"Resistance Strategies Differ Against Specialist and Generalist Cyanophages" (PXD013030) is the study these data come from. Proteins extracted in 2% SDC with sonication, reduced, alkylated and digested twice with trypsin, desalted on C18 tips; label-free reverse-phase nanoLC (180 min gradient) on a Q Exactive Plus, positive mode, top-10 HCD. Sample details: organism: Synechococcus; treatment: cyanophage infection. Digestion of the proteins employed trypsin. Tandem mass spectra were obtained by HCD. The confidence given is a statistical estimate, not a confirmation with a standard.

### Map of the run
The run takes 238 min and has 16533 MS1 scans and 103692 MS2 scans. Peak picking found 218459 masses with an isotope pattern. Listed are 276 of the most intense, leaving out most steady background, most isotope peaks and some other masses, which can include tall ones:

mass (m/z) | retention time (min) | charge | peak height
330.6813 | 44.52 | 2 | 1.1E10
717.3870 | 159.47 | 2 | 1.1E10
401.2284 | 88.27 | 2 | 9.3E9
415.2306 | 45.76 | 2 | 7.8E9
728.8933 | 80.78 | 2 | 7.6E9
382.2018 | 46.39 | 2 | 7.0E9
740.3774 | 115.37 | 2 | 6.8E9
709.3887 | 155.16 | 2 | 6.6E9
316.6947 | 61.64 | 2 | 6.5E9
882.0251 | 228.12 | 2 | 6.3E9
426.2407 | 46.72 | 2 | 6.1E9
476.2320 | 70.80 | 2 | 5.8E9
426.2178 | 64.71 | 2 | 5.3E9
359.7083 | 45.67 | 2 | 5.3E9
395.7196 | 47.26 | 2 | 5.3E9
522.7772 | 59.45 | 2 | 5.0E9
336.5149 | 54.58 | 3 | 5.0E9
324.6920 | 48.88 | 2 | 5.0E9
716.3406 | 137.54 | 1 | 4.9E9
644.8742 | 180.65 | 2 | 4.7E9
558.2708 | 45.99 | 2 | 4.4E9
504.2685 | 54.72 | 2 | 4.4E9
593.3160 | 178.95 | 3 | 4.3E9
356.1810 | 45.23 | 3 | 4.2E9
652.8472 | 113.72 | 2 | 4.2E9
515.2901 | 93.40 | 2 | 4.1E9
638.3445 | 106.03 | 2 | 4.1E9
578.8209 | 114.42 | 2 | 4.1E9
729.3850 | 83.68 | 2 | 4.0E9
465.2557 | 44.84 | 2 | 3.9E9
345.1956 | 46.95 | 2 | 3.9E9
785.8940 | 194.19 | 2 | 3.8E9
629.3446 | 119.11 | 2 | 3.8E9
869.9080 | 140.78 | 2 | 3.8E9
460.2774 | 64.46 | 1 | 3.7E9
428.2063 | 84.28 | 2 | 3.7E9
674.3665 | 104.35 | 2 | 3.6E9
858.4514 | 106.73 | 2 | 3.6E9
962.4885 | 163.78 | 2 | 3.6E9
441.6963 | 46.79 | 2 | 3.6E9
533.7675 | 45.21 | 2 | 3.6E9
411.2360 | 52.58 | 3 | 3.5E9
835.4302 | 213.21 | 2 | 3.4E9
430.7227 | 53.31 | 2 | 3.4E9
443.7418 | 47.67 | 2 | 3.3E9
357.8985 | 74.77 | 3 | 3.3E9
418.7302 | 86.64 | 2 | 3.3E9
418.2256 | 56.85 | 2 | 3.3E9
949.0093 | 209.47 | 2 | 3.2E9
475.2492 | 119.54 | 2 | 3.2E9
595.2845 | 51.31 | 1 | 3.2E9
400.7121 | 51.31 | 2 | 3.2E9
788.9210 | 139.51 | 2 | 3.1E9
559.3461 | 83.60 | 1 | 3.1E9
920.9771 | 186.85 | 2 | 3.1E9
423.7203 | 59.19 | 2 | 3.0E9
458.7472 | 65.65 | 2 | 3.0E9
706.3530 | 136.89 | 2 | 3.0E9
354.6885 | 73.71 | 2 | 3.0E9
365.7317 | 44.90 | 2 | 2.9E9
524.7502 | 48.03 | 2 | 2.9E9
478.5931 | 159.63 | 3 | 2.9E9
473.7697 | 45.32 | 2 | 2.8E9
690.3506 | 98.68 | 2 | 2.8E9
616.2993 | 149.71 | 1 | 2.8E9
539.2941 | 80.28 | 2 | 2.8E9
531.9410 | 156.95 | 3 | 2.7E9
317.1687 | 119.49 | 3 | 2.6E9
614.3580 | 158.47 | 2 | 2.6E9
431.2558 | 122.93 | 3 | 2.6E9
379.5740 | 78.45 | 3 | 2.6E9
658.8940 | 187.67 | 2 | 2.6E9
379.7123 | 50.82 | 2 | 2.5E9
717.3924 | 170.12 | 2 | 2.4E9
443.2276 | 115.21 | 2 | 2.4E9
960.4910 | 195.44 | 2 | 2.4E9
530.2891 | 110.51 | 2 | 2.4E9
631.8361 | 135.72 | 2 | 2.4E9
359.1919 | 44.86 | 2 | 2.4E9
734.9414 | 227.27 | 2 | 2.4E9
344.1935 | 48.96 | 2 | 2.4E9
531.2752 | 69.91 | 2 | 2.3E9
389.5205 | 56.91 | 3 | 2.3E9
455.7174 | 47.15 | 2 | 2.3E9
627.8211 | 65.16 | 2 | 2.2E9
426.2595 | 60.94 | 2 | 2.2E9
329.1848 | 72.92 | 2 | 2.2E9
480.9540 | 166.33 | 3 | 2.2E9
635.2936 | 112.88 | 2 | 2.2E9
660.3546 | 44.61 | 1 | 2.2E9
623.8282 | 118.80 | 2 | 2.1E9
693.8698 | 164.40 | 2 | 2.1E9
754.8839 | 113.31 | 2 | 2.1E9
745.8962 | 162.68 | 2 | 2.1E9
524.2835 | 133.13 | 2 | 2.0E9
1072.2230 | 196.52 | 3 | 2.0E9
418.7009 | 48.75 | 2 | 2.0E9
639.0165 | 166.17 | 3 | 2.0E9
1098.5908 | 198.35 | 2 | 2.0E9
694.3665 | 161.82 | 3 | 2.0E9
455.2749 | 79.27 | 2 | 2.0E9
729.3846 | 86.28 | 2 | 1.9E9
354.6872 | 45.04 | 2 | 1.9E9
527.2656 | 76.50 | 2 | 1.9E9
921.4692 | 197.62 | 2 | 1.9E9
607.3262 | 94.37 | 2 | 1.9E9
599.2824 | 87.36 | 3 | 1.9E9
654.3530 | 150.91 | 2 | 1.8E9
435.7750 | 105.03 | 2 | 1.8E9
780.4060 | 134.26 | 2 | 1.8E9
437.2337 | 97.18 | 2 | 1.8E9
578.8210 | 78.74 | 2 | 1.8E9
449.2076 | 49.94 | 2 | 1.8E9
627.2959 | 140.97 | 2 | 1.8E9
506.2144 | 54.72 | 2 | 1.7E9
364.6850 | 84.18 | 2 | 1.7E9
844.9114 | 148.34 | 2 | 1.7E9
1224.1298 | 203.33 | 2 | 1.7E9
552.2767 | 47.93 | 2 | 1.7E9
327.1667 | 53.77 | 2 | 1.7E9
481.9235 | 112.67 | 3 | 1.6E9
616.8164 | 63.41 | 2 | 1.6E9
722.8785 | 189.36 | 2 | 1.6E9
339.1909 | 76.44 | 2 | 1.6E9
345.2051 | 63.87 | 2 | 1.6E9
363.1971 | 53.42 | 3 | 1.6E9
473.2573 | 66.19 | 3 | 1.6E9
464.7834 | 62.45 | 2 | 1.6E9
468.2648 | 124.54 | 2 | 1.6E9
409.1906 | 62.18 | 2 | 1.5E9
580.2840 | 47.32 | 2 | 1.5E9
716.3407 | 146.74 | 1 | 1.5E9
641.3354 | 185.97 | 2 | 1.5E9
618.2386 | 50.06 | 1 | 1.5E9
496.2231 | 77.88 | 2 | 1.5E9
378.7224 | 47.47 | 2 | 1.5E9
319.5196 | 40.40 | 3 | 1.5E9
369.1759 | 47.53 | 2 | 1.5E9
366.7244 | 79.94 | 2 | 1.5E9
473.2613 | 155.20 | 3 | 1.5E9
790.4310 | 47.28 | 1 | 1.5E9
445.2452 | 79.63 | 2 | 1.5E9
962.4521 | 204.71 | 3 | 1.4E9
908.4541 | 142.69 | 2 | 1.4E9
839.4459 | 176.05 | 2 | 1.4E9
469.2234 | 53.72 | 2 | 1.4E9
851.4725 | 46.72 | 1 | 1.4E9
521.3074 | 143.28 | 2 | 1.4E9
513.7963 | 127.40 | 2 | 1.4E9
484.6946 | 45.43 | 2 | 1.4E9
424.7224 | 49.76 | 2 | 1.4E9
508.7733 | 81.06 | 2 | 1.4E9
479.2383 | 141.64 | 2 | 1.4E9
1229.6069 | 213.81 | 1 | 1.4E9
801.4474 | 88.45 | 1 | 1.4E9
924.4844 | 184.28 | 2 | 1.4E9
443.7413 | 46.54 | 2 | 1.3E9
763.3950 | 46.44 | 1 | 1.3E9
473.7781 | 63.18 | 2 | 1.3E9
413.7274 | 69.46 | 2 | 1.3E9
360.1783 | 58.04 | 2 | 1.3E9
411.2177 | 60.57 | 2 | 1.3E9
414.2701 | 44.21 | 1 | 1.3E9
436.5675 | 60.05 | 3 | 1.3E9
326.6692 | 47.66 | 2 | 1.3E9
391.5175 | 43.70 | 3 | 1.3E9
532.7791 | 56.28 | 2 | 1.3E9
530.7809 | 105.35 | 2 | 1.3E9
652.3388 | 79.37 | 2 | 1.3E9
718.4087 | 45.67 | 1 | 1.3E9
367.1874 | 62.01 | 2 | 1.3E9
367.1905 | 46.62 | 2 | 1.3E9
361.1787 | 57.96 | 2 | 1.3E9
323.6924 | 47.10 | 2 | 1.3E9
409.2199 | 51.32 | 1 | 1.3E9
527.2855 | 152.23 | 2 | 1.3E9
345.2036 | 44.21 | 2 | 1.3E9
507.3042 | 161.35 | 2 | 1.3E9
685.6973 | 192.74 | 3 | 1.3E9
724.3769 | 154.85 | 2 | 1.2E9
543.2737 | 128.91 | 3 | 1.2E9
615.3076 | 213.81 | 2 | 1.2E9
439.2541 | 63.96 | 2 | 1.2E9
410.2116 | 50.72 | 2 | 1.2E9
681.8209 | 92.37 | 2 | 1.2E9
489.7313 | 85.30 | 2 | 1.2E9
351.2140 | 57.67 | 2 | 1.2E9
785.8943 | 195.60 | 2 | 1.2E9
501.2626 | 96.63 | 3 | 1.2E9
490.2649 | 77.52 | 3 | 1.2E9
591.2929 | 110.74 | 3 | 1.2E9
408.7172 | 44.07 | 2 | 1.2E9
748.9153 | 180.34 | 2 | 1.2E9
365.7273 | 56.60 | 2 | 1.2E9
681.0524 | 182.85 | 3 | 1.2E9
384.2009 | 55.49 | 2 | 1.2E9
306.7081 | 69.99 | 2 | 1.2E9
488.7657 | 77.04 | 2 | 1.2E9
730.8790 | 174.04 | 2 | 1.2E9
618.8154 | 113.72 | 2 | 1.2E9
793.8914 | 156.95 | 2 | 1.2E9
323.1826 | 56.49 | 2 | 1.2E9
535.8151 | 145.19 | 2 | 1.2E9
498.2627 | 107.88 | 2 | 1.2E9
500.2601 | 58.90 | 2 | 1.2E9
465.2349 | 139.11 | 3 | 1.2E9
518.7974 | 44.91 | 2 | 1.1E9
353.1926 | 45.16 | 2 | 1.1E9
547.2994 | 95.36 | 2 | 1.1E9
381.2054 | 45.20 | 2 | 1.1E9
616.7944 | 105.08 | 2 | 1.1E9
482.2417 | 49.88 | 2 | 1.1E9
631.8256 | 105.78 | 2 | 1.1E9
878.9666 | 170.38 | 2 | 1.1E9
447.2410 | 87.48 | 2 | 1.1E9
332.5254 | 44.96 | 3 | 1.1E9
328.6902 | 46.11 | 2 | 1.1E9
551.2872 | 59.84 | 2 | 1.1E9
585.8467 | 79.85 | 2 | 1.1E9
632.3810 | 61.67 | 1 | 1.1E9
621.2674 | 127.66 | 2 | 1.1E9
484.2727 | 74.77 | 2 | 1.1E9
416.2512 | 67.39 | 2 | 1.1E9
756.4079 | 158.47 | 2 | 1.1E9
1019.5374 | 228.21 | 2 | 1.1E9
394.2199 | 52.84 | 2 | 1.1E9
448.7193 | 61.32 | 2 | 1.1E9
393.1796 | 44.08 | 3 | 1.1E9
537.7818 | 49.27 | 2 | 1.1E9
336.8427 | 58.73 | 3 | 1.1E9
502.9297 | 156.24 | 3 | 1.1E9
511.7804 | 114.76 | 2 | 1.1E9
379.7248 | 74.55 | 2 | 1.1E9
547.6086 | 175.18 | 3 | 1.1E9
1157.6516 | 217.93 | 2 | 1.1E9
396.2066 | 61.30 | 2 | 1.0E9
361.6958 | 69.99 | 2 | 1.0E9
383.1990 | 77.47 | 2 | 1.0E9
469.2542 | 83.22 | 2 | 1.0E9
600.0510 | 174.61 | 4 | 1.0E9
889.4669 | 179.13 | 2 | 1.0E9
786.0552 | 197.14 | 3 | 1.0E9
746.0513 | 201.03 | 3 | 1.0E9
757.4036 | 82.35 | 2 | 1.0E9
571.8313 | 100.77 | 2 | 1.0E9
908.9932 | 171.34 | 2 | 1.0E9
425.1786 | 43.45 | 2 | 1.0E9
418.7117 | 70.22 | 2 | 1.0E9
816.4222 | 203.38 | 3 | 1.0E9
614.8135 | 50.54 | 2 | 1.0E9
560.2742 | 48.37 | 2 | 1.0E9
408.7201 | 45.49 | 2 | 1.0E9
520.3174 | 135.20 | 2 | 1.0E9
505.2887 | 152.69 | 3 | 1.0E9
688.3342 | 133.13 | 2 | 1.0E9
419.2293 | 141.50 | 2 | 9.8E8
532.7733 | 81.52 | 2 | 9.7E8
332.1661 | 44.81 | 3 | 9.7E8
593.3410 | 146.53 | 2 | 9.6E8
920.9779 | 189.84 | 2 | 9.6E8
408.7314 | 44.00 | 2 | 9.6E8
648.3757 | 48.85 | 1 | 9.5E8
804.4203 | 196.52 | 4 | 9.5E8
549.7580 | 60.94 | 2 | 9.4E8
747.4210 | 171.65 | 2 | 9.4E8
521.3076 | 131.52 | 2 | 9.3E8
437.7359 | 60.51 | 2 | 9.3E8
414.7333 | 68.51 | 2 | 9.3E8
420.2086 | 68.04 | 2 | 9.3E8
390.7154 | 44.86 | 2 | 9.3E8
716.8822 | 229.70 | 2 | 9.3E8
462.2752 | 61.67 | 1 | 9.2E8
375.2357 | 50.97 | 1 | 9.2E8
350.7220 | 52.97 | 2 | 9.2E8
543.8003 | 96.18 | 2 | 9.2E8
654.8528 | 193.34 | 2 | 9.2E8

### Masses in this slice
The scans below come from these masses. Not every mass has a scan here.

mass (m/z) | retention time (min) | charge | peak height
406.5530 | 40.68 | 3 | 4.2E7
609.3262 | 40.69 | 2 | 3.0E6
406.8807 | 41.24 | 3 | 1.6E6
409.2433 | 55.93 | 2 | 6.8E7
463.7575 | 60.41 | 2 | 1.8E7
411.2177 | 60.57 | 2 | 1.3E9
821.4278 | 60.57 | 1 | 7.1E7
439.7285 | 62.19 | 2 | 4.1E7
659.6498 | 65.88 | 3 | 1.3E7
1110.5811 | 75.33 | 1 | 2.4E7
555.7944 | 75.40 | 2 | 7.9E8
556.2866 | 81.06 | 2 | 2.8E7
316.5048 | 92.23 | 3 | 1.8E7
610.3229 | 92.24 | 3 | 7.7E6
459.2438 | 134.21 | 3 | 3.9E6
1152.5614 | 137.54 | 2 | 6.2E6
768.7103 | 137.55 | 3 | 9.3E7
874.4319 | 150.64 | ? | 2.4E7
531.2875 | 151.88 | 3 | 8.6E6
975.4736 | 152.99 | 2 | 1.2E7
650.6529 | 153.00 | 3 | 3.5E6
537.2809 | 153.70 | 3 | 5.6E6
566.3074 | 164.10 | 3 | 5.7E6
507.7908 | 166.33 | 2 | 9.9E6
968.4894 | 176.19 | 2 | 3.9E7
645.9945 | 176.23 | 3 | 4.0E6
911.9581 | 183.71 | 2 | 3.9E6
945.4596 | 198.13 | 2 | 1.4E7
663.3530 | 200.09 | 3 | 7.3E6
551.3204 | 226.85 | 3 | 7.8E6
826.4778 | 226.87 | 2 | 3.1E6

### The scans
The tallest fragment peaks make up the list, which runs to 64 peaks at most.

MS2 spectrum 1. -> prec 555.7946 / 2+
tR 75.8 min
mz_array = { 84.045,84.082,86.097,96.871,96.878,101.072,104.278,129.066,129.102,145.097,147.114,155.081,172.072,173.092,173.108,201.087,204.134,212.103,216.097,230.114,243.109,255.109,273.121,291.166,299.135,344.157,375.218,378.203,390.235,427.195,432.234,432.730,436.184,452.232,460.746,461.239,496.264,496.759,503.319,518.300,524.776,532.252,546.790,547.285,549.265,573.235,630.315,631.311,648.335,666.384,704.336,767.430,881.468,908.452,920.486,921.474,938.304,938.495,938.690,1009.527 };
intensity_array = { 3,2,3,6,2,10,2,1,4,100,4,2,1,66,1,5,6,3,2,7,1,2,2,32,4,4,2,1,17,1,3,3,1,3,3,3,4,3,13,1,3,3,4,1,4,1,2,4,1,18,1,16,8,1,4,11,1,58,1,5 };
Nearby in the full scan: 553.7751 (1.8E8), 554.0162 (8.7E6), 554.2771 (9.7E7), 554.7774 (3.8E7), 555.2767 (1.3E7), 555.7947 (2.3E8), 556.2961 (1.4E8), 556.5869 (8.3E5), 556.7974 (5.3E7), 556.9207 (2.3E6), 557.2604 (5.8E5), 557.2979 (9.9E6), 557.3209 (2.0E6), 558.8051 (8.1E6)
Top hit: TAGNTYLVSGK
How sure: 99%
Alternatives: none
Ions assigned: 84.082 imm. K-NH3, 86.097 imm. L/I, 101.072 int. AG-CO, 129.066 int. AG, 129.102 y1-H2O, 145.097 a2, 147.114 y1, 155.081 b2-H2O, 172.072 int. GN, 173.092 b2, 204.134 y2, 212.103 b3-H2O, 216.097 int. NT, 230.114 b3, 243.109 int. AGN, 255.109 int. GNT-H2O, 273.121 int. GNT, 291.166 y3, 344.157 b4, 375.218 y7-H2O++, 378.203 int. TYL, 390.235 y4, 427.195 b5-H2O, 432.234 y8-H2O++, 432.730 y8-NH3++, 436.184 int. GNTY, 460.746 y9-H2O++, 461.239 y9-NH3++, 496.264 y10-H2O++, 496.759 y10-NH3++, 503.319 y5, 546.790 parent-H2O++, 547.285 parent-NH3++, 666.384 y6, 767.430 y7, 881.468 y8, 920.486 y9-H2O, 921.474 y9-NH3, 938.495 y9, 1009.527 y10

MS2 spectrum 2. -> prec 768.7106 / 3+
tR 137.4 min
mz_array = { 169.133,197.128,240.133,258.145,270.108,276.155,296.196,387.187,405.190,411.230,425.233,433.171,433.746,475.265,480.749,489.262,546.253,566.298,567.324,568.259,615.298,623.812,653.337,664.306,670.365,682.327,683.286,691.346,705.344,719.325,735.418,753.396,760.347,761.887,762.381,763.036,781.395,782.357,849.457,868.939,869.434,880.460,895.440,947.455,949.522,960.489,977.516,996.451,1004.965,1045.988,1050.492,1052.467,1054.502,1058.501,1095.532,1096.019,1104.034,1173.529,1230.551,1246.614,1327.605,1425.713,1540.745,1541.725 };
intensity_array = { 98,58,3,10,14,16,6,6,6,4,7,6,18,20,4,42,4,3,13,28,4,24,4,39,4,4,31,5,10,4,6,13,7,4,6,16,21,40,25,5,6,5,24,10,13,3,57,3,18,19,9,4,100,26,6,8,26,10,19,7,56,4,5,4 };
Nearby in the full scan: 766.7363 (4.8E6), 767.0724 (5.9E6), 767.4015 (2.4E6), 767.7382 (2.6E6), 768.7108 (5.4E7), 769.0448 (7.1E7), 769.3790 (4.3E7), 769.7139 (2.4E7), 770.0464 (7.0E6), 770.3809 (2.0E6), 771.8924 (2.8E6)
Top hit: PVVDRPANQPGDYLVDYEEK
How sure: 99%
Alternatives: none
Ions assigned: 169.133 a2, 197.128 b2, 258.145 y2-H2O, 270.108 int. PGD, 276.155 y2, 296.196 b3, 387.187 y3-H2O, 425.233 b8++, 433.171 int. PGDY, 480.749 b9-NH3++, 489.262 b9++, 546.253 int. PGDYL, 566.298 b11++, 567.324 b5, 568.259 y4, 615.298 b12-NH3++, 623.812 b12++, 664.306 y11++, 683.286 y5, 705.344 b13++, 719.325 y12-H2O++, 735.418 b7, 761.887 b14++, 763.036 parent-NH3+++, 782.357 y6, 849.457 b8, 868.939 b16++, 869.434 b16++ 13C, 895.440 y7, 947.455 y16++, 949.522 a9, 960.489 b9-NH3, 977.516 b9, 996.451 y17-NH3++, 1004.965 y17++, 1045.988 y18-NH3++, 1054.502 y18++, 1058.501 y8, 1104.034 y19++, 1173.529 y9, 1230.551 y10, 1246.614 b12, 1327.605 y11

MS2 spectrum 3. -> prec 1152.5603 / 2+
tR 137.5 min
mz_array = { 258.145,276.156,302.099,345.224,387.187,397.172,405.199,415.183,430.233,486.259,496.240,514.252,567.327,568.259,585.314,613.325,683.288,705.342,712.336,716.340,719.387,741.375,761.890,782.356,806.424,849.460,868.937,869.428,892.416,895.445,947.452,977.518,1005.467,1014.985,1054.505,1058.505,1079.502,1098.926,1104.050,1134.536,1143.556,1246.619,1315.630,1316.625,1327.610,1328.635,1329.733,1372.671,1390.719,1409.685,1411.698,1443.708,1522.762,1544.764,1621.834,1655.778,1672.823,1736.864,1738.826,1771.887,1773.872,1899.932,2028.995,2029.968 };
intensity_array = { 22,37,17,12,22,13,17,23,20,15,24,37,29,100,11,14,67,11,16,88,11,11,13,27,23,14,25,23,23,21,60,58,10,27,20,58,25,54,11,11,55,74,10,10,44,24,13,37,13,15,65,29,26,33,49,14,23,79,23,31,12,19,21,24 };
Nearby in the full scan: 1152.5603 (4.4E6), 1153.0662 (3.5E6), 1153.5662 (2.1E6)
Same neutral mass as scan 2, at another charge and at about the same time. The peaks in common include scan 2's y5, y6, y7, y8, y11, y16++, y18++ and y19++.
Top hit: PVVDRPANQPGDYLVDYEEK
How sure: 99%
Alternatives: none
Ions assigned: 258.145 y2-H2O, 276.156 y2, 387.187 y3-H2O, 405.199 y3, 567.327 b5, 568.259 y4, 683.288 y5, 705.342 b13++, 761.890 b14++, 782.356 y6, 849.460 b8, 868.937 b16++, 895.445 y7, 947.452 y16++, 977.518 b9, 1014.985 b18++, 1054.505 y18++, 1058.505 y8, 1079.502 b19++, 1104.050 y19++, 1143.556 parent-H2O++, 1246.619 b12, 1327.610 y11, 1409.685 b13, 1522.762 b14, 1621.834 b15, 1736.864 b16, 1899.932 b17, 2028.995 b18

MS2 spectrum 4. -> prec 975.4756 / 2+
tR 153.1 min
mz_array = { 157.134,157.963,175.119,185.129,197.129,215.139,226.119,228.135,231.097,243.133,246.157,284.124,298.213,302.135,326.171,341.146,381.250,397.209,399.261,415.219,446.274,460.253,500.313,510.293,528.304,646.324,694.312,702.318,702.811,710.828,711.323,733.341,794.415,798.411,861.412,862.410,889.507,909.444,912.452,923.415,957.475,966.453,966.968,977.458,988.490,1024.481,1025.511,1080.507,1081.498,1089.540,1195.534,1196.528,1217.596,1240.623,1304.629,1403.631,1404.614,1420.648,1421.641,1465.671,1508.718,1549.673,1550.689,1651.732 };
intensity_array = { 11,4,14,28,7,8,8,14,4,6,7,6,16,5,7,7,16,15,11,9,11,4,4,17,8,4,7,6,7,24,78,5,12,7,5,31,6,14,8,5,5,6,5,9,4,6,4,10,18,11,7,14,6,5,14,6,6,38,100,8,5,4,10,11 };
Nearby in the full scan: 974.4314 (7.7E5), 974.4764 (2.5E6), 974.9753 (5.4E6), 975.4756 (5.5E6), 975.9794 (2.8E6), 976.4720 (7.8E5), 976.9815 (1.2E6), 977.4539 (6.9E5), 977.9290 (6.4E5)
Top hit: LNVDGFSQINPASM(ox)GEVR
How sure: 99%
Alternatives: none
Ions assigned: 175.119 y1, 228.135 b2, 460.253 y4, 646.324 b6, 798.411 y8-CH4SO, 861.412 b8, 862.410 y8, 912.452 y9-CH4SO, 957.475 b9-NH3, 966.968 parent-NH3++, 1089.540 y10, 1217.596 y11, 1240.623 y12-CH4SO, 1304.629 y12, 1508.718 y14

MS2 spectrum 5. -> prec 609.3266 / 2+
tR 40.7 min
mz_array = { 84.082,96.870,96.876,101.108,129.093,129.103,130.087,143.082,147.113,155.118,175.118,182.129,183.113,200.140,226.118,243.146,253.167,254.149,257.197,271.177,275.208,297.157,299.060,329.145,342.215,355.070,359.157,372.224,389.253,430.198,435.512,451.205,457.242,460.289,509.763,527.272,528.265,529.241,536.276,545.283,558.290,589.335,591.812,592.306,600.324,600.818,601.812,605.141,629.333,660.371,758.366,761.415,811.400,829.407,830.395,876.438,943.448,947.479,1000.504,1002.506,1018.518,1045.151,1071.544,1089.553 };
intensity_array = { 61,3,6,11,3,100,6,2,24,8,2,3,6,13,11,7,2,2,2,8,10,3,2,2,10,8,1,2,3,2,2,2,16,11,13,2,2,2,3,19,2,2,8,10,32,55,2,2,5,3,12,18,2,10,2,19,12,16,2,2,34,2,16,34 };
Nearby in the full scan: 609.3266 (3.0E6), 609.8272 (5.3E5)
Top hit: KAAADTAEANKK
How sure: 99%
Alternatives: none
Ions assigned: 84.082 imm. K-NH3, 101.108 a1, 129.103 y1-H2O, 130.087 y1-NH3, 143.082 int. AA, 147.113 y1, 182.129 b2-H2O, 183.113 b2-NH3, 200.140 b2, 243.146 int. NK, 253.167 b3-H2O, 254.149 b3-NH3, 257.197 y2-H2O, 271.177 b3, 275.208 y2, 329.145 int. AAAD, 342.215 b4, 359.157 int. AADT, 372.224 y3-NH3, 389.253 y3, 457.242 b5, 460.289 y4, 509.763 y10++, 527.272 b11-H2O++, 536.276 b11++, 545.283 y11++, 558.290 b6, 589.335 y5, 600.324 parent-H2O++, 600.818 parent-NH3++, 629.333 b7, 660.371 y6, 758.366 b8, 761.415 y7, 811.400 b9-H2O, 829.407 b9, 876.438 y8, 943.448 b10, 947.479 y9, 1000.504 y10-H2O, 1018.518 y10, 1071.544 b11, 1089.553 y11

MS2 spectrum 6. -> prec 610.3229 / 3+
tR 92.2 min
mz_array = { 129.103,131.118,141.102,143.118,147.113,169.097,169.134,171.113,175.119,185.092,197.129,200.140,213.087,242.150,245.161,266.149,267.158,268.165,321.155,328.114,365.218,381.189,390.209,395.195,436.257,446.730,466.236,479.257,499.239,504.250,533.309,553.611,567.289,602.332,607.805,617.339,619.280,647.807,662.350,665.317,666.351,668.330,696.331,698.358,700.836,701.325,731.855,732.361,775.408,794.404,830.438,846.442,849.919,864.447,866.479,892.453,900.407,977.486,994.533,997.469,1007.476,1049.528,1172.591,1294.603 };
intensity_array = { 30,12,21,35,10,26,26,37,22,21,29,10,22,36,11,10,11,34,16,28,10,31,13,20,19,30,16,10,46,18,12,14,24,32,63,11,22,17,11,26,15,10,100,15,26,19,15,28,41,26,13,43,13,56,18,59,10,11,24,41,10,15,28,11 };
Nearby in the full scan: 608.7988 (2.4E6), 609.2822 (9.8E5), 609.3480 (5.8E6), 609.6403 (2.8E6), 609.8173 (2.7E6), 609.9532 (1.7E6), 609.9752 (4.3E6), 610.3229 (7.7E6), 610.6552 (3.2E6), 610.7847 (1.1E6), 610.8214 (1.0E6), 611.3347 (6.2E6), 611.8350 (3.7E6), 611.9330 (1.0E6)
Top hit: IQEASKPETIINDTNR
How sure: 90%
Alternatives: none
Ions assigned: 175.119 y1, 242.150 b2, 390.209 y3, 619.280 y5, 732.361 y6, 794.404 y14++, 849.919 y15-NH3++, 1172.591 y10

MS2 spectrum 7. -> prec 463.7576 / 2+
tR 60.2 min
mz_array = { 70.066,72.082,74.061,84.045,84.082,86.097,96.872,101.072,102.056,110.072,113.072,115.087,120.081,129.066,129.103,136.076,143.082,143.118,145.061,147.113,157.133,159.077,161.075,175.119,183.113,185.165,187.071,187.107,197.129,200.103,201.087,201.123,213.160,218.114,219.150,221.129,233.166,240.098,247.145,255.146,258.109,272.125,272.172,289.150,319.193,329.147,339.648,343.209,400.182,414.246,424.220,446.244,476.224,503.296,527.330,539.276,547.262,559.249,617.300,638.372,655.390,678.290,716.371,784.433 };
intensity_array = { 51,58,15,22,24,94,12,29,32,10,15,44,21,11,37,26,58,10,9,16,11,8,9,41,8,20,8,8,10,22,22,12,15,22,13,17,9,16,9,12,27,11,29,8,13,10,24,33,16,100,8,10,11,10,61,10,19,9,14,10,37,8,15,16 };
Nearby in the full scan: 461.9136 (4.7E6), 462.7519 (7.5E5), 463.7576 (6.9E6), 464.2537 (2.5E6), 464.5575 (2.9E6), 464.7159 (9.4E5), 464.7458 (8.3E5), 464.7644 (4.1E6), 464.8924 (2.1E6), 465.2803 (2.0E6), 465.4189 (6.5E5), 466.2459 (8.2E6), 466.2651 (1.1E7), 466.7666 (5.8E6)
Top hit: AAEQIAAPR
How sure: 99%
Alternatives: none
Ions assigned: 70.066 imm. P, 84.045 imm. E-H2O, 86.097 imm. L/I, 101.072 imm. Q, 102.056 imm. E, 115.087 a2, 143.082 b2, 175.119 y1, 201.087 int. AE, 240.098 int. EQ-H2O, 255.146 y2-NH3, 258.109 int. EQ, 272.125 b3, 272.172 y2, 329.147 int. AEQ, 343.209 y3, 400.182 b4, 414.246 y4, 527.330 y5, 655.390 y6, 784.433 y7

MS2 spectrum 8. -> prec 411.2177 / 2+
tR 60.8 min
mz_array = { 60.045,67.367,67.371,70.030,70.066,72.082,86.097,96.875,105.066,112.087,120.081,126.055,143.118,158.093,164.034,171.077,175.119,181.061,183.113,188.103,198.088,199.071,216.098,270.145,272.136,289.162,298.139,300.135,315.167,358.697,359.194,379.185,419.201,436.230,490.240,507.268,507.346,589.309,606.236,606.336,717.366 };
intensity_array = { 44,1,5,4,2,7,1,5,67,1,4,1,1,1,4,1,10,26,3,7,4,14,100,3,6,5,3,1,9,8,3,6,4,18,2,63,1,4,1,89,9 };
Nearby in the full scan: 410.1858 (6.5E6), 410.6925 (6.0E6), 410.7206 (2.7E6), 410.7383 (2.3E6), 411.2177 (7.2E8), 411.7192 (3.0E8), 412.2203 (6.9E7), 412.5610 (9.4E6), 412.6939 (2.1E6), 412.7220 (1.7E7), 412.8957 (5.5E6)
Top hit: SQVAFNR
How sure: 99%
Alternatives: none
Ions assigned: 60.045 a1, 72.082 imm. V, 112.087 imm. R-NH3, 120.081 imm. F, 158.093 y1-NH3, 175.119 y1, 188.103 a2, 198.088 b2-H2O, 199.071 b2-NH3, 216.098 b2, 272.136 y2-NH3, 289.162 y2, 298.139 b3-NH3, 315.167 b3, 419.201 y3-NH3, 436.230 y3, 490.240 y4-NH3, 507.268 y4, 589.309 y5-NH3, 606.336 y5, 717.366 y6-NH3

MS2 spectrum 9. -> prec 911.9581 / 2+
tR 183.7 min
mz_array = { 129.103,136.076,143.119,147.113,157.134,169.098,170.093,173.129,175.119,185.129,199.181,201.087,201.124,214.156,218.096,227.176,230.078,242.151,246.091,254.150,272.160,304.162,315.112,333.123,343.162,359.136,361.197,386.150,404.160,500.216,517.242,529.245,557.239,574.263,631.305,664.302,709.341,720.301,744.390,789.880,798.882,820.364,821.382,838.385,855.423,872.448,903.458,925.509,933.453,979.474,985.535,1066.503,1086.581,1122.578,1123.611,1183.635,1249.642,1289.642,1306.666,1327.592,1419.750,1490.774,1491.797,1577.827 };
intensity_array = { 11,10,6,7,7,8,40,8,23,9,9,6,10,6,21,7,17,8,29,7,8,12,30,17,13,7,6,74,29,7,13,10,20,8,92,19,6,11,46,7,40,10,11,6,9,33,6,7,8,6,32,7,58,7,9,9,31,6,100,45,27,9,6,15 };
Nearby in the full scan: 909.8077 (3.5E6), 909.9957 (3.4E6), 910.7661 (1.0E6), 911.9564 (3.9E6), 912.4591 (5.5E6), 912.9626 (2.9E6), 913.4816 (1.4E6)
Top hit: GM(cam)SALGYTLQLPTEER
How sure: 40%
Alternatives: (cam)-GMSALGYTLQLPTEER, 20%; something else, 40%
Ions assigned for the leading candidate: 136.076 imm. Y, 157.134 int. AL-CO, 175.119 y1, 185.129 int. AL, 214.156 int. LQ-CO, 218.096 a2, 242.151 int. LQ, 246.091 b2, 254.150 int. SAL-H2O, 272.160 int. SAL, 304.162 y2, 315.112 b3-H2O, 333.123 b3, 386.150 b4-H2O, 404.160 b4, 517.242 b5, 574.263 b6, 631.305 y5, 744.390 y6, 820.364 b8-H2O, 838.385 b8, 855.423 y7-NH3, 872.448 y7, 933.453 b9-H2O, 985.535 y8, 1086.581 y9, 1249.642 y10, 1306.666 y11, 1419.750 y12, 1490.774 y13, 1577.827 y14

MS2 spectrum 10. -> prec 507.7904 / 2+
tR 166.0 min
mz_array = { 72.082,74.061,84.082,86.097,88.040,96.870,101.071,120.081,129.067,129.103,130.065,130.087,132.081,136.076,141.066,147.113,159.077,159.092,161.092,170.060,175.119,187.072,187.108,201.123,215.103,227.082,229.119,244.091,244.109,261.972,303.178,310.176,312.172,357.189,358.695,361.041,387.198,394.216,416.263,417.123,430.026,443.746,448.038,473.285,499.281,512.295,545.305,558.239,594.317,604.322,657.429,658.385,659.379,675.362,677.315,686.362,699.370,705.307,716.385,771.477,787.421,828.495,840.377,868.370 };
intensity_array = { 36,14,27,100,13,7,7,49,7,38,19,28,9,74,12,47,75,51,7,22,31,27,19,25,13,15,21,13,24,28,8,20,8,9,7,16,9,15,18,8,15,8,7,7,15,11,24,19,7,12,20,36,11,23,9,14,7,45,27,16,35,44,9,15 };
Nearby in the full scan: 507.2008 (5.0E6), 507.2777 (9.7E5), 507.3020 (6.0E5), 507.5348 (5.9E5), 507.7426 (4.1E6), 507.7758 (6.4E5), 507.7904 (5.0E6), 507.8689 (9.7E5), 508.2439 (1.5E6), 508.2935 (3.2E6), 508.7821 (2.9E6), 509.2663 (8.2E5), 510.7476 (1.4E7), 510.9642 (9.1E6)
Top hit: WGLLEIQR
How sure: 99%
Alternatives: none
Ions assigned: 86.097 imm. L/I, 101.071 imm. Q, 159.092 imm. W, 175.119 y1, 244.109 b2, 303.178 y2, 357.189 b3, 416.263 y3, 499.281 parent-NH3++, 545.305 y4, 658.385 y5, 771.477 y6, 828.495 y7

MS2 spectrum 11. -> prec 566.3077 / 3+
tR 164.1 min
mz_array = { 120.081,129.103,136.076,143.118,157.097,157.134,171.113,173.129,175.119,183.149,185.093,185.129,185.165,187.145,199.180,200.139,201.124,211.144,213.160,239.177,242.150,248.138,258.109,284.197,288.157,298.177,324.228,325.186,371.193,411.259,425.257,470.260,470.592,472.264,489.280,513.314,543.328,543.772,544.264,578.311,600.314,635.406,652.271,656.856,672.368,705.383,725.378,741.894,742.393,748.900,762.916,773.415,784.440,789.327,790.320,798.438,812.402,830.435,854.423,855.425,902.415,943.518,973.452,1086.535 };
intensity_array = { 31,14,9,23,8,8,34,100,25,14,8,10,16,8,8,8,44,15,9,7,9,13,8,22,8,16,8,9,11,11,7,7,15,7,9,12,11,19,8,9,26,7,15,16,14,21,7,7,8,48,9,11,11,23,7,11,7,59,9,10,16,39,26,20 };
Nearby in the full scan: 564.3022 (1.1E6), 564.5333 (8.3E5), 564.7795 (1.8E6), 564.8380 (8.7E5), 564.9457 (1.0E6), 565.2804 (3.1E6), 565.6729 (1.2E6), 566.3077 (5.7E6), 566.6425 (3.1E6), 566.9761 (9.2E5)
Top hit: TVSPLLLALHSC(cam)TER
How sure: 99%
Alternatives: none
Ions assigned: 173.129 a2, 175.119 y1, 201.124 b2, 288.157 b3, 298.177 int. SPL, 324.228 int. PLL, 411.259 int. SPLL, 470.592 y12+++, 543.772 y9++, 600.314 y10++, 652.271 y5, 656.856 y11++, 705.383 y12++, 748.900 y13++, 789.327 y6, 798.438 y14++, 902.415 y7, 973.452 y8, 1086.535 y9

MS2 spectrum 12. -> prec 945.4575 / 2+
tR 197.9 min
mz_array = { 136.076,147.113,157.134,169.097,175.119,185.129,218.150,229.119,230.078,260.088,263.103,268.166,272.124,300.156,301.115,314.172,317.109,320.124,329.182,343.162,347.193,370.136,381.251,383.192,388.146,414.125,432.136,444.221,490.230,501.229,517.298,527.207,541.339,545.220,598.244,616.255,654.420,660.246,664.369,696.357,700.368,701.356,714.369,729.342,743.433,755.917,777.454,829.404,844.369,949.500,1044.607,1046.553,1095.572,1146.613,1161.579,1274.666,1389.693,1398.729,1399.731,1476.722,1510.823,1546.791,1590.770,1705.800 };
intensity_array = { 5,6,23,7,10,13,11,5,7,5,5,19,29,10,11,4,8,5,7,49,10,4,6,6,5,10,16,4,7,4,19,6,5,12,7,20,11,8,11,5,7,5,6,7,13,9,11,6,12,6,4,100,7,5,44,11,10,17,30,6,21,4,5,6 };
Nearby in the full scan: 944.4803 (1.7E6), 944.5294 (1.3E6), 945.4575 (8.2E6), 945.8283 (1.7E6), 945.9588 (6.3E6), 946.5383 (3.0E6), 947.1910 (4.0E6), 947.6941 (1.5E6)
Top hit: AIDGGSDIDPGDLFGLEAK
How sure: 99%
Alternatives: none
Ions assigned: 147.113 y1, 157.134 a2, 185.129 b2, 218.150 y2, 229.119 int. ID, 230.078 int. DGG, 260.088 int. GSD, 300.156 b3, 314.172 int. LEA, 317.109 int. DGGS, 329.182 y3-H2O, 343.162 int. IDGG, 347.193 y3, 383.192 int. IDPG, 501.229 b6, 517.298 y5, 598.244 b7-H2O, 616.255 b7, 664.369 y6, 729.342 b8, 777.454 y7, 844.369 b9, 949.500 y9, 1046.553 y10, 1161.579 y11, 1274.666 y12, 1389.693 y13, 1476.722 y14, 1590.770 y16, 1705.800 y17

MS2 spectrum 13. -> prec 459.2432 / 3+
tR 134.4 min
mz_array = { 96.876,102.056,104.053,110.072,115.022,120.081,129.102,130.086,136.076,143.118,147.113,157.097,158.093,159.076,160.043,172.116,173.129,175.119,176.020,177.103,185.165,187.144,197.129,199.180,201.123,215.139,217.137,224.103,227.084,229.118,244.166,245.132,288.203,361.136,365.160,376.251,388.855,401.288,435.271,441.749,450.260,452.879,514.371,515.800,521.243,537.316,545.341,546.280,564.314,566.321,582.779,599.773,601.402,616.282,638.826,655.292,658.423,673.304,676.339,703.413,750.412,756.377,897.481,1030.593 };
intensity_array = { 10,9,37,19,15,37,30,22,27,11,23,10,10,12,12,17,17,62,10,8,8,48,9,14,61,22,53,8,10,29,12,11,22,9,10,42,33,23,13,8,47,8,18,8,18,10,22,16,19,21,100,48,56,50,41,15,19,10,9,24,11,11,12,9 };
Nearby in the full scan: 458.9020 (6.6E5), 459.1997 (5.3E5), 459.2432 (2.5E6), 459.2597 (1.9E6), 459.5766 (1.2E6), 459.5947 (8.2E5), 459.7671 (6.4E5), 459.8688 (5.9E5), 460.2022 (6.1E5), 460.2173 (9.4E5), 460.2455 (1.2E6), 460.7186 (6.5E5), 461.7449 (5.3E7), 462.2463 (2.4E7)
Top hit: VGQH(cam)FSVEFIR
How sure: 90%
Alternatives: none
Ions assigned: 102.056 imm. E, 110.072 imm. H, 120.081 imm. F, 129.102 a2, 157.097 b2, 158.093 y1-NH3, 175.119 y1, 288.203 y2, 435.271 y3, 546.280 y8++, 564.314 y4, 638.826 y10++, 750.412 y6, 897.481 y7

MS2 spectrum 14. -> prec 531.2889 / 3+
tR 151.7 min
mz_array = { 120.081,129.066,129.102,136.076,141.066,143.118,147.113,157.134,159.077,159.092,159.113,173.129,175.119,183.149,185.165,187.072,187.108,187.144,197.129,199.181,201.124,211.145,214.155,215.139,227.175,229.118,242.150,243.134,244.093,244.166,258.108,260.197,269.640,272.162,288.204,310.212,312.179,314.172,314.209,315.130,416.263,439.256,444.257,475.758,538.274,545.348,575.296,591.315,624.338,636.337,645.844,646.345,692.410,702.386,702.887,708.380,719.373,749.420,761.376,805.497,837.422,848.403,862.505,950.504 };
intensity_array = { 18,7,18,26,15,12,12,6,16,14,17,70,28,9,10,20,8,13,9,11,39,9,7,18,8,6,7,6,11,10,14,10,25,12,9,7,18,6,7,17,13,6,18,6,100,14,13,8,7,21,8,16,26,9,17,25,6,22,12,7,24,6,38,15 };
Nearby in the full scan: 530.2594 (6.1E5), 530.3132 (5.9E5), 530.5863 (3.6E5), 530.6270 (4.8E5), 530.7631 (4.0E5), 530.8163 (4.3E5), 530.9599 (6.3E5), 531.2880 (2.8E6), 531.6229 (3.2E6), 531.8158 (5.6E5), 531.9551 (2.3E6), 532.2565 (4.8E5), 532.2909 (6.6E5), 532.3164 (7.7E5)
Top hit: ADQLTLLEAVPEHR
How sure: 99%
Alternatives: none
Ions assigned: 159.077 a2, 175.119 y1, 187.072 b2, 269.640 y4++, 312.179 y2, 314.172 int. LEA, 315.130 b3, 475.758 y8++, 538.274 y4, 624.338 b6-H2O, 708.380 y6, 837.422 y7, 950.504 y8

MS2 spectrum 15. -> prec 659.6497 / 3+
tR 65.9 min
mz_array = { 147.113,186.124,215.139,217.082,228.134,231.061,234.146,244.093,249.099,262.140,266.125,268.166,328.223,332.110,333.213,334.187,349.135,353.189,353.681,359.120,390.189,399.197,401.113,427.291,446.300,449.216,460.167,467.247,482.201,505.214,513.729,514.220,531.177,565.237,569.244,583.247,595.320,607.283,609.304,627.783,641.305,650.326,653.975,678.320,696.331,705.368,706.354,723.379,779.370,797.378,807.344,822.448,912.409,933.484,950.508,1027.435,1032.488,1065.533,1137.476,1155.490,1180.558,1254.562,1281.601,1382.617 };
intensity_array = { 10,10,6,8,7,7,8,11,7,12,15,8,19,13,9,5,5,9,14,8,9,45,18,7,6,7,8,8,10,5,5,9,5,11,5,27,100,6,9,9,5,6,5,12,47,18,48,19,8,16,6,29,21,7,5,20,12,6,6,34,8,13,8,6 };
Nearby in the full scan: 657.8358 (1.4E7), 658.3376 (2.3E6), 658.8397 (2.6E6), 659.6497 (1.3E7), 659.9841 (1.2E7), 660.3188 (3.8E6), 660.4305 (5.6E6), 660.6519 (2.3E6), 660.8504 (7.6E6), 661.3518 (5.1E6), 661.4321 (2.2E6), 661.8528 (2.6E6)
Top hit: HQSETLTDDQVQPVHDK
How sure: 99%
Alternatives: none
Ions assigned: 147.113 y1, 215.139 int. TL, 217.082 int. SE, 228.134 int. QV, 231.061 int. DD, 244.093 int. DQ, 249.099 b2-NH3, 262.140 y2, 266.125 b2, 332.110 int. TDD, 334.187 int. PVH, 353.189 y6-H2O++, 353.681 y6-NH3++, 359.120 int. DDQ, 390.189 b7-H2O++, 399.197 y3, 449.216 int. PVHD, 460.167 int. TDDQ, 467.247 y8-NH3++, 482.201 b4, 505.214 b9-H2O++, 514.220 b9++, 565.237 b5-H2O, 569.244 b10-H2O++, 583.247 b5, 595.320 y5, 627.783 b11++, 641.305 y11++, 653.975 parent-NH3+++, 678.320 b6-H2O, 696.331 b6, 705.368 y6-H2O, 706.354 y6-NH3, 723.379 y6, 779.370 b7-H2O, 797.378 b7, 822.448 y7, 912.409 b8, 933.484 y8-NH3, 950.508 y8, 1027.435 b9, 1065.533 y9, 1137.476 b10-H2O, 1155.490 b10, 1180.558 y10, 1254.562 b11, 1281.601 y11, 1382.617 b12

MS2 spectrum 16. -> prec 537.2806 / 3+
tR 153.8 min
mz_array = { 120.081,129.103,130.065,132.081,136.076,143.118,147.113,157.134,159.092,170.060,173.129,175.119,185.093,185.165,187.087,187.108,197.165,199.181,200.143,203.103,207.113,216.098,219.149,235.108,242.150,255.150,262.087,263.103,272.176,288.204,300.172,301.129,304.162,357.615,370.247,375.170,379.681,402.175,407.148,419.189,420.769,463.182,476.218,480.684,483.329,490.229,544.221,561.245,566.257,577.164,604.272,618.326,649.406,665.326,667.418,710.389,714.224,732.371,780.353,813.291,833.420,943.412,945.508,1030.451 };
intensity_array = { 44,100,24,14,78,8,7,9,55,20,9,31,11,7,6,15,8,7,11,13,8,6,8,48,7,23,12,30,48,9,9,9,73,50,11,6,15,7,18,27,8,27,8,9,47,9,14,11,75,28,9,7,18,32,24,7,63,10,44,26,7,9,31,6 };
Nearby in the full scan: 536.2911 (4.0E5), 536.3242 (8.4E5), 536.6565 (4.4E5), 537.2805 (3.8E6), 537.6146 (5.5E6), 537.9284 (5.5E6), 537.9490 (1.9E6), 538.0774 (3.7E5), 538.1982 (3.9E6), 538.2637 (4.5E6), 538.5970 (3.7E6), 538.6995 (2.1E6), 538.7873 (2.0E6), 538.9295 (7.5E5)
Top hit: KQLLPSYDVFDER
How sure: 99%
Alternatives: none
Ions assigned: 120.081 b2-H2O++, 136.076 imm. Y, 175.119 y1, 304.162 y2, 370.247 b3, 419.189 y3, 463.182 int. PSYD, 483.329 b4, 566.257 y4, 649.406 b6-H2O, 665.326 y5, 667.418 b6, 780.353 y6, 943.412 y7, 945.508 b8, 1030.451 y8

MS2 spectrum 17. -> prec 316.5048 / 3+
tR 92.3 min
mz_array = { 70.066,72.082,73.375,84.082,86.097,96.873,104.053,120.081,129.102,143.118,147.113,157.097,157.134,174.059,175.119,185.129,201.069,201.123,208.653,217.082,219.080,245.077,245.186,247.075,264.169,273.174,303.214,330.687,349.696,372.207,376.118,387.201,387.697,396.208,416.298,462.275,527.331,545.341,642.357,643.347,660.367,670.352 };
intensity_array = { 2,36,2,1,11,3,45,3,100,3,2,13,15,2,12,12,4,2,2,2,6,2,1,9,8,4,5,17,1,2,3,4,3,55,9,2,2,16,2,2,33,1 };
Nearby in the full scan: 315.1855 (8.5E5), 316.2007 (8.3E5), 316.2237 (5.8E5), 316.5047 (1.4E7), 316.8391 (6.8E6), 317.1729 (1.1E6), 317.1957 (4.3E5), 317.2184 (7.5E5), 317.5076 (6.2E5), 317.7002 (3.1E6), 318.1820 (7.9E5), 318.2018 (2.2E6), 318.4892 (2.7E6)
Top hit: GVMDELKR
How sure: 99%
Alternatives: none
Ions assigned: 72.082 imm. V, 84.082 imm. K-NH3, 86.097 imm. L/I, 104.053 imm. M, 129.102 a2, 157.097 b2, 175.119 y1, 208.653 y3++, 217.082 int. DE-CO, 219.080 int. MD-CO, 245.077 int. DE, 247.075 int. MD, 264.169 y4-H2O++, 273.174 y4++, 303.214 y2, 330.687 y5++, 376.118 int. MDE, 387.201 b7++, 387.697 y6-NH3++, 396.208 y6++, 416.298 y3, 527.331 y4-H2O, 545.341 y4, 642.357 y5-H2O, 643.347 y5-NH3, 660.367 y5

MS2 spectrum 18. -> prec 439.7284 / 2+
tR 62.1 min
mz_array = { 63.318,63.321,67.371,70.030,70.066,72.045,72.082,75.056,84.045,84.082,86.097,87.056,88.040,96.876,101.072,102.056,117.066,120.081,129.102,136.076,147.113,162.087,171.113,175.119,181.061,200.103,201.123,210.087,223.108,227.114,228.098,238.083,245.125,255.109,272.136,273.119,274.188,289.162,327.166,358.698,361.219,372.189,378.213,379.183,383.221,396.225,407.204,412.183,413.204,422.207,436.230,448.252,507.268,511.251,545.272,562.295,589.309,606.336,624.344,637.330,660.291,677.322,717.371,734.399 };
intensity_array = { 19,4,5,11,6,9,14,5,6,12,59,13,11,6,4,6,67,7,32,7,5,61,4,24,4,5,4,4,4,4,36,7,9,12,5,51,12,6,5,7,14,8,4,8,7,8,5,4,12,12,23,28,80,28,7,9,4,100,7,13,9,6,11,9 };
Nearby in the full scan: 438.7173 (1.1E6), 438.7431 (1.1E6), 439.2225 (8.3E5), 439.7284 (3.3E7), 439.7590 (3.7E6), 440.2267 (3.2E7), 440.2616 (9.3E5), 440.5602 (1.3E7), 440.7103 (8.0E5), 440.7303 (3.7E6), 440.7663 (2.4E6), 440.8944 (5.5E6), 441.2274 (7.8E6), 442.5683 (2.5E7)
Against scan 8, this peptide measures about 57.02 Da heavier. Shared peaks include scan 8's y1, y2, y3, y4 and y5. Moved by the same mass: that scan's b2 to 273.119, b3 to 372.189.
Top hit: (cam)-SQVAFNR
How sure: 85%
Alternatives: something else, 15%
Ions assigned: 72.082 imm. V, 84.045 imm. Q-NH3, 87.056 imm. N, 101.072 imm. Q, 117.066 a1, 120.081 imm. F, 171.113 int. VA, 175.119 y1, 245.125 a2, 255.109 b2-H2O, 272.136 y2-NH3, 273.119 b2, 289.162 y2, 372.189 b3, 436.230 y3, 507.268 y4, 589.309 y5-NH3, 606.336 y5, 717.371 y6-NH3, 734.399 y6

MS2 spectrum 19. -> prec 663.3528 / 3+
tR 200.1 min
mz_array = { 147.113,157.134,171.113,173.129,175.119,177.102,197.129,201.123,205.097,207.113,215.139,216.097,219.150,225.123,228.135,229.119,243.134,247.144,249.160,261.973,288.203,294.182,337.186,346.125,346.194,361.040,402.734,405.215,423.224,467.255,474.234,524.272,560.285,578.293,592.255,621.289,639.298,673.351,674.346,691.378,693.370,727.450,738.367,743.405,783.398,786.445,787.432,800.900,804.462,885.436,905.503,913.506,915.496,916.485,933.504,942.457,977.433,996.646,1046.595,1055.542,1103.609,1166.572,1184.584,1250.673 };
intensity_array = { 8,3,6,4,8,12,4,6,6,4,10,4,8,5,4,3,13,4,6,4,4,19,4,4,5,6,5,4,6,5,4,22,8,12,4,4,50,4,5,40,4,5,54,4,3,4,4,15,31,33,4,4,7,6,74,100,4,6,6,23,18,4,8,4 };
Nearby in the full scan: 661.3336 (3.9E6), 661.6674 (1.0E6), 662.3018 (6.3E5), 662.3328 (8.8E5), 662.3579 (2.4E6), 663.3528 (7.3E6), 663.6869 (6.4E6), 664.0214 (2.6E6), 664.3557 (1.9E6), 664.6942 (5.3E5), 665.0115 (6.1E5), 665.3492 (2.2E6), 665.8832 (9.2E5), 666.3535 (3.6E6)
Top hit: KAYQSLLELGFVDTEFK
How sure: 99%
Alternatives: none
Ions assigned: 147.113 y1, 171.113 int. LG, 173.129 int. SL-CO, 177.102 int. GF-CO, 201.123 int. SL, 205.097 int. GF, 215.139 int. LE-CO, 216.097 int. QS, 219.150 int. FV-CO, 225.123 int. LE-H2O, 243.134 int. LE, 247.144 int. FV, 294.182 y2, 337.186 b6-H2O++, 346.125 int. DTE, 346.194 b6++, 402.734 b7++, 405.215 y3-H2O, 423.224 y3, 467.255 b8++, 474.234 b4-NH3, 524.272 y4, 560.285 b5-H2O, 578.293 b5, 621.289 y5-H2O, 639.298 y5, 674.346 b6-NH3, 691.378 b6, 738.367 y6, 786.445 b7-H2O, 787.432 b7-NH3, 804.462 b7, 885.436 y7, 915.496 b8-H2O, 916.485 b8-NH3, 933.504 b8, 942.457 y8, 1046.595 b9, 1055.542 y9, 1103.609 b10, 1166.572 y10-H2O, 1184.584 y10, 1250.673 b11

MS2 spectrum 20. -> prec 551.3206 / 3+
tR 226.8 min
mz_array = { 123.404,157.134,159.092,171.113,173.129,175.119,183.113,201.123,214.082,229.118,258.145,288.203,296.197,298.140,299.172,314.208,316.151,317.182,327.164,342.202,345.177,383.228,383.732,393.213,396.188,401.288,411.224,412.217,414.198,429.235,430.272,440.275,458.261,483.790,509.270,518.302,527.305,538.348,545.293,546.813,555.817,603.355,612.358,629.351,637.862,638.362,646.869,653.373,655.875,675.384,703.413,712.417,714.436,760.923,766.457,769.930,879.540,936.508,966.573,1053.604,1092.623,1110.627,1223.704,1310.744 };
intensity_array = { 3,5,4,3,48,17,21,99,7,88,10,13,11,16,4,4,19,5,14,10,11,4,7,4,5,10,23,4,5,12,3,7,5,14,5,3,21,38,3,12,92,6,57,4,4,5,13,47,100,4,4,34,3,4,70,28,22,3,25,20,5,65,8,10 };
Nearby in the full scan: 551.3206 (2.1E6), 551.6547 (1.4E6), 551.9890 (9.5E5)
Top hit: IDISLGSSIIDHLLR
How sure: 99%
Alternatives: none
Ions assigned: 171.113 int. LG, 175.119 y1, 201.123 a2, 229.118 b2, 258.145 int. SLG, 288.203 y2, 298.140 int. DIS-H2O, 314.208 a3, 316.151 int. DIS, 342.202 b3, 345.177 int. SLGS, 383.732 y6++, 401.288 y3, 411.224 b4-H2O, 429.235 b4, 440.275 y7++, 483.790 y8++, 518.302 y9-H2O++, 527.305 y9++, 538.348 y4, 546.813 y10-H2O++, 555.817 y10++, 603.355 y11-H2O++, 612.358 y11++, 646.869 y12-H2O++, 653.373 y5, 655.875 y12++, 703.413 y13-H2O++, 712.417 y13++, 760.923 y14-H2O++, 766.457 y6, 769.930 y14++, 879.540 y7, 966.573 y8, 1053.604 y9, 1092.623 y10-H2O, 1110.627 y10, 1223.704 y11, 1310.744 y12

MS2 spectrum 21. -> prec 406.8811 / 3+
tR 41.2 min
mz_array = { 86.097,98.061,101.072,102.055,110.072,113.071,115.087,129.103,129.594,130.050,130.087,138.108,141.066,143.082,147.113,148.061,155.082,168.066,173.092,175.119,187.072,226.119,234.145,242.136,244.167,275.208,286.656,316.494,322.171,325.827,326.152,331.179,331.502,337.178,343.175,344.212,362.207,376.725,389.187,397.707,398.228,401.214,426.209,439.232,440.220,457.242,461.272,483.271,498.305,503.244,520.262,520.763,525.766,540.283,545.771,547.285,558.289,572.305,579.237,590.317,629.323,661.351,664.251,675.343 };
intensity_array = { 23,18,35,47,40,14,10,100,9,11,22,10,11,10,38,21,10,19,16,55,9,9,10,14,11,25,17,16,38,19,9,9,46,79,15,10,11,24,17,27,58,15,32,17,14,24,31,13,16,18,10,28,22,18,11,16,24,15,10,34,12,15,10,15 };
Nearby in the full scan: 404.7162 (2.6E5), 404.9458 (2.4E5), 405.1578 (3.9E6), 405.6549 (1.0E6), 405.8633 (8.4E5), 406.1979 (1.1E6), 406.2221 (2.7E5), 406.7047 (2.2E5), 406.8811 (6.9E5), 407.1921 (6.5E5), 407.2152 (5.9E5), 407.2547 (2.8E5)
Compared with scan 5, this peptide measures about 0.98 Da heavier. Recurring here: scan 5's b5, b6, b7, y1 and y2. Moved by the same mass, divided by the ion's charge: scan 5's y4 to 461.272, y5 to 590.317, y6 to 661.351, y11++ to 545.771.
Top hit: KAAADTAEAN(deam)KK
How sure: 98%
Alternatives: none
Ions assigned: 102.055 imm. E, 129.103 y1-H2O, 129.594 y2-NH3++, 130.087 y1-NH3, 138.108 y2++, 147.113 y1, 275.208 y2, 286.656 y5-H2O++, 322.171 y6-H2O++, 331.179 y6++, 439.232 b5-H2O, 440.220 b5-NH3, 457.242 b5, 461.272 y4, 540.283 b6-H2O, 545.771 y11++, 558.289 b6, 572.305 y5-H2O, 590.317 y5, 629.323 b7, 661.351 y6

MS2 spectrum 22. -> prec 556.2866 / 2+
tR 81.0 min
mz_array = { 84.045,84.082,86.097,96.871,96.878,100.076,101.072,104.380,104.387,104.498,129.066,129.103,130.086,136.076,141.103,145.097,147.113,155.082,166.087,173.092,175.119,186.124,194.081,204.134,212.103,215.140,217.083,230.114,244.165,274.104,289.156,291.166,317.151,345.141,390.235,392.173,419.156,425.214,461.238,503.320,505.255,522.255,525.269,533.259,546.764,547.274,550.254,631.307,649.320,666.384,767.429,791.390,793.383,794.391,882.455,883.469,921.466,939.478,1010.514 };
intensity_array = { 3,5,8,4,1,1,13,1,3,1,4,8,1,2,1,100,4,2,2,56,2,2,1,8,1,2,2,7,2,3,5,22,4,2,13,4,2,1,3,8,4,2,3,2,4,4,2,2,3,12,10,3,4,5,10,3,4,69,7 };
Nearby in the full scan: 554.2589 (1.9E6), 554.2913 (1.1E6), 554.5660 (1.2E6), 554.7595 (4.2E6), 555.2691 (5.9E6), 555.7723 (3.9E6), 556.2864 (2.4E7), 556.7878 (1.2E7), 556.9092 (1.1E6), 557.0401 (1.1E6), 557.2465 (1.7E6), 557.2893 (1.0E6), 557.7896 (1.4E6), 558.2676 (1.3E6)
Compared with scan 1, the neutral mass is about 0.98 Da heavier. Shared peaks include scan 1's b3, y1, y2, y3, y4, y5, y6 and y7. Shifted by that mass: scan 1's b4 to 345.141, y8 to 882.455, y9 to 939.478, y10 to 1010.514.
Top hit: TAGN(deam)TYLVSGK
How sure: 99%
Alternatives: none
Ions assigned: 84.082 imm. K-NH3, 86.097 imm. L/I, 101.072 int. AG-CO, 129.066 int. AG, 129.103 y1-H2O, 130.086 y1-NH3, 136.076 imm. Y, 145.097 a2, 147.113 y1, 155.082 b2-H2O, 173.092 b2, 186.124 y2-H2O, 204.134 y2, 212.103 b3-H2O, 217.083 int. N(deam)T, 230.114 b3, 274.104 int. GN(deam)T, 291.166 y3, 345.141 b4, 390.235 y4, 461.238 y9-H2O++, 503.320 y5, 666.384 y6, 767.429 y7, 882.455 y8, 921.466 y9-H2O, 939.478 y9, 1010.514 y10

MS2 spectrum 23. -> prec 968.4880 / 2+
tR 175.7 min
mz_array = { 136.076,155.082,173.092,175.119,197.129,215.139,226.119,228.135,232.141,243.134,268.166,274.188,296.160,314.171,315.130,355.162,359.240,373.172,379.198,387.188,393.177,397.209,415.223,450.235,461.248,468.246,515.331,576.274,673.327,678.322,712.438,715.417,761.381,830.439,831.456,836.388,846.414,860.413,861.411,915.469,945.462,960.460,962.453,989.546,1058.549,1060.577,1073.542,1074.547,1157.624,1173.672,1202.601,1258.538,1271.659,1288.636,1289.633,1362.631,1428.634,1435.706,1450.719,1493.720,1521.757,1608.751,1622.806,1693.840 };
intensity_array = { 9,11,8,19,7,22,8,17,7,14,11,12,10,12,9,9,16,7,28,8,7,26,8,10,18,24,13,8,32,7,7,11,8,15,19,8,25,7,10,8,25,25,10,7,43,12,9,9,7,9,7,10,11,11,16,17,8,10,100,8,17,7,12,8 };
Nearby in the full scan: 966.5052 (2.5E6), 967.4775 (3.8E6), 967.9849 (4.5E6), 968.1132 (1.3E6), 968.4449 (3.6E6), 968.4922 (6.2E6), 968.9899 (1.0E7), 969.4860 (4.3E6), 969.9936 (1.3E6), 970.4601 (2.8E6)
Top hit: LNVDGFSQINPASMGEVR isolated at M+2
How sure: 90%
Alternatives: none
Ions assigned: 175.119 y1, 228.135 b2, 274.188 y2, 678.322 y6, 846.414 y8, 861.411 b8, 960.460 y9, 1073.542 y10, 1074.547 y10 13C, 1288.636 y12, 1289.633 y12 13C, 1435.706 y13

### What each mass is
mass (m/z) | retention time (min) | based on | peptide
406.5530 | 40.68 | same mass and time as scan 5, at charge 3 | KAAADTAEANKK
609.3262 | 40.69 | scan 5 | KAAADTAEANKK
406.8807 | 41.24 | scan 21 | KAAADTAEAN(deam)KK
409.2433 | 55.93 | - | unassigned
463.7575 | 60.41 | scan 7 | AAEQIAAPR
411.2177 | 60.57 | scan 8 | SQVAFNR
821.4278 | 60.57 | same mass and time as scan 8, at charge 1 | SQVAFNR
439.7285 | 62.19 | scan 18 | (cam)-SQVAFNR
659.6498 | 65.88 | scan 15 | HQSETLTDDQVQPVHDK
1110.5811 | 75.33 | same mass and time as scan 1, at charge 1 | TAGNTYLVSGK
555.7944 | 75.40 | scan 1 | TAGNTYLVSGK
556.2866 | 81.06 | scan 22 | TAGN(deam)TYLVSGK
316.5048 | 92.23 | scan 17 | GVMDELKR
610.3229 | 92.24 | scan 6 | IQEASKPETIINDTNR
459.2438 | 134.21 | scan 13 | VGQH(cam)FSVEFIR
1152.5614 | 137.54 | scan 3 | PVVDRPANQPGDYLVDYEEK
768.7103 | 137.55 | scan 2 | PVVDRPANQPGDYLVDYEEK
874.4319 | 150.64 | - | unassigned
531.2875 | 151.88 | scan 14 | ADQLTLLEAVPEHR
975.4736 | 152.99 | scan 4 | LNVDGFSQINPASM(ox)GEVR
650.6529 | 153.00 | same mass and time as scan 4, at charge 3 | LNVDGFSQINPASM(ox)GEVR
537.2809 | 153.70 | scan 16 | KQLLPSYDVFDER
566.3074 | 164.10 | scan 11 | TVSPLLLALHSC(cam)TER
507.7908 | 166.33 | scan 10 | WGLLEIQR
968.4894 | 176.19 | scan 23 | LNVDGFSQINPASMGEVR isolated at M+2
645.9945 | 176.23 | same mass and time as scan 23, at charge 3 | LNVDGFSQINPASMGEVR isolated at M+2
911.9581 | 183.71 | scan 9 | GM(cam)SALGYTLQLPTEER (only a guess)
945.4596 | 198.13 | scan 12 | AIDGGSDIDPGDLFGLEAK
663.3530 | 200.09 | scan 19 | KAYQSLLELGFVDTEFK
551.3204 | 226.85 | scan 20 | IDISLGSSIIDHLLR
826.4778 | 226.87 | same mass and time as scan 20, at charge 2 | IDISLGSSIIDHLLR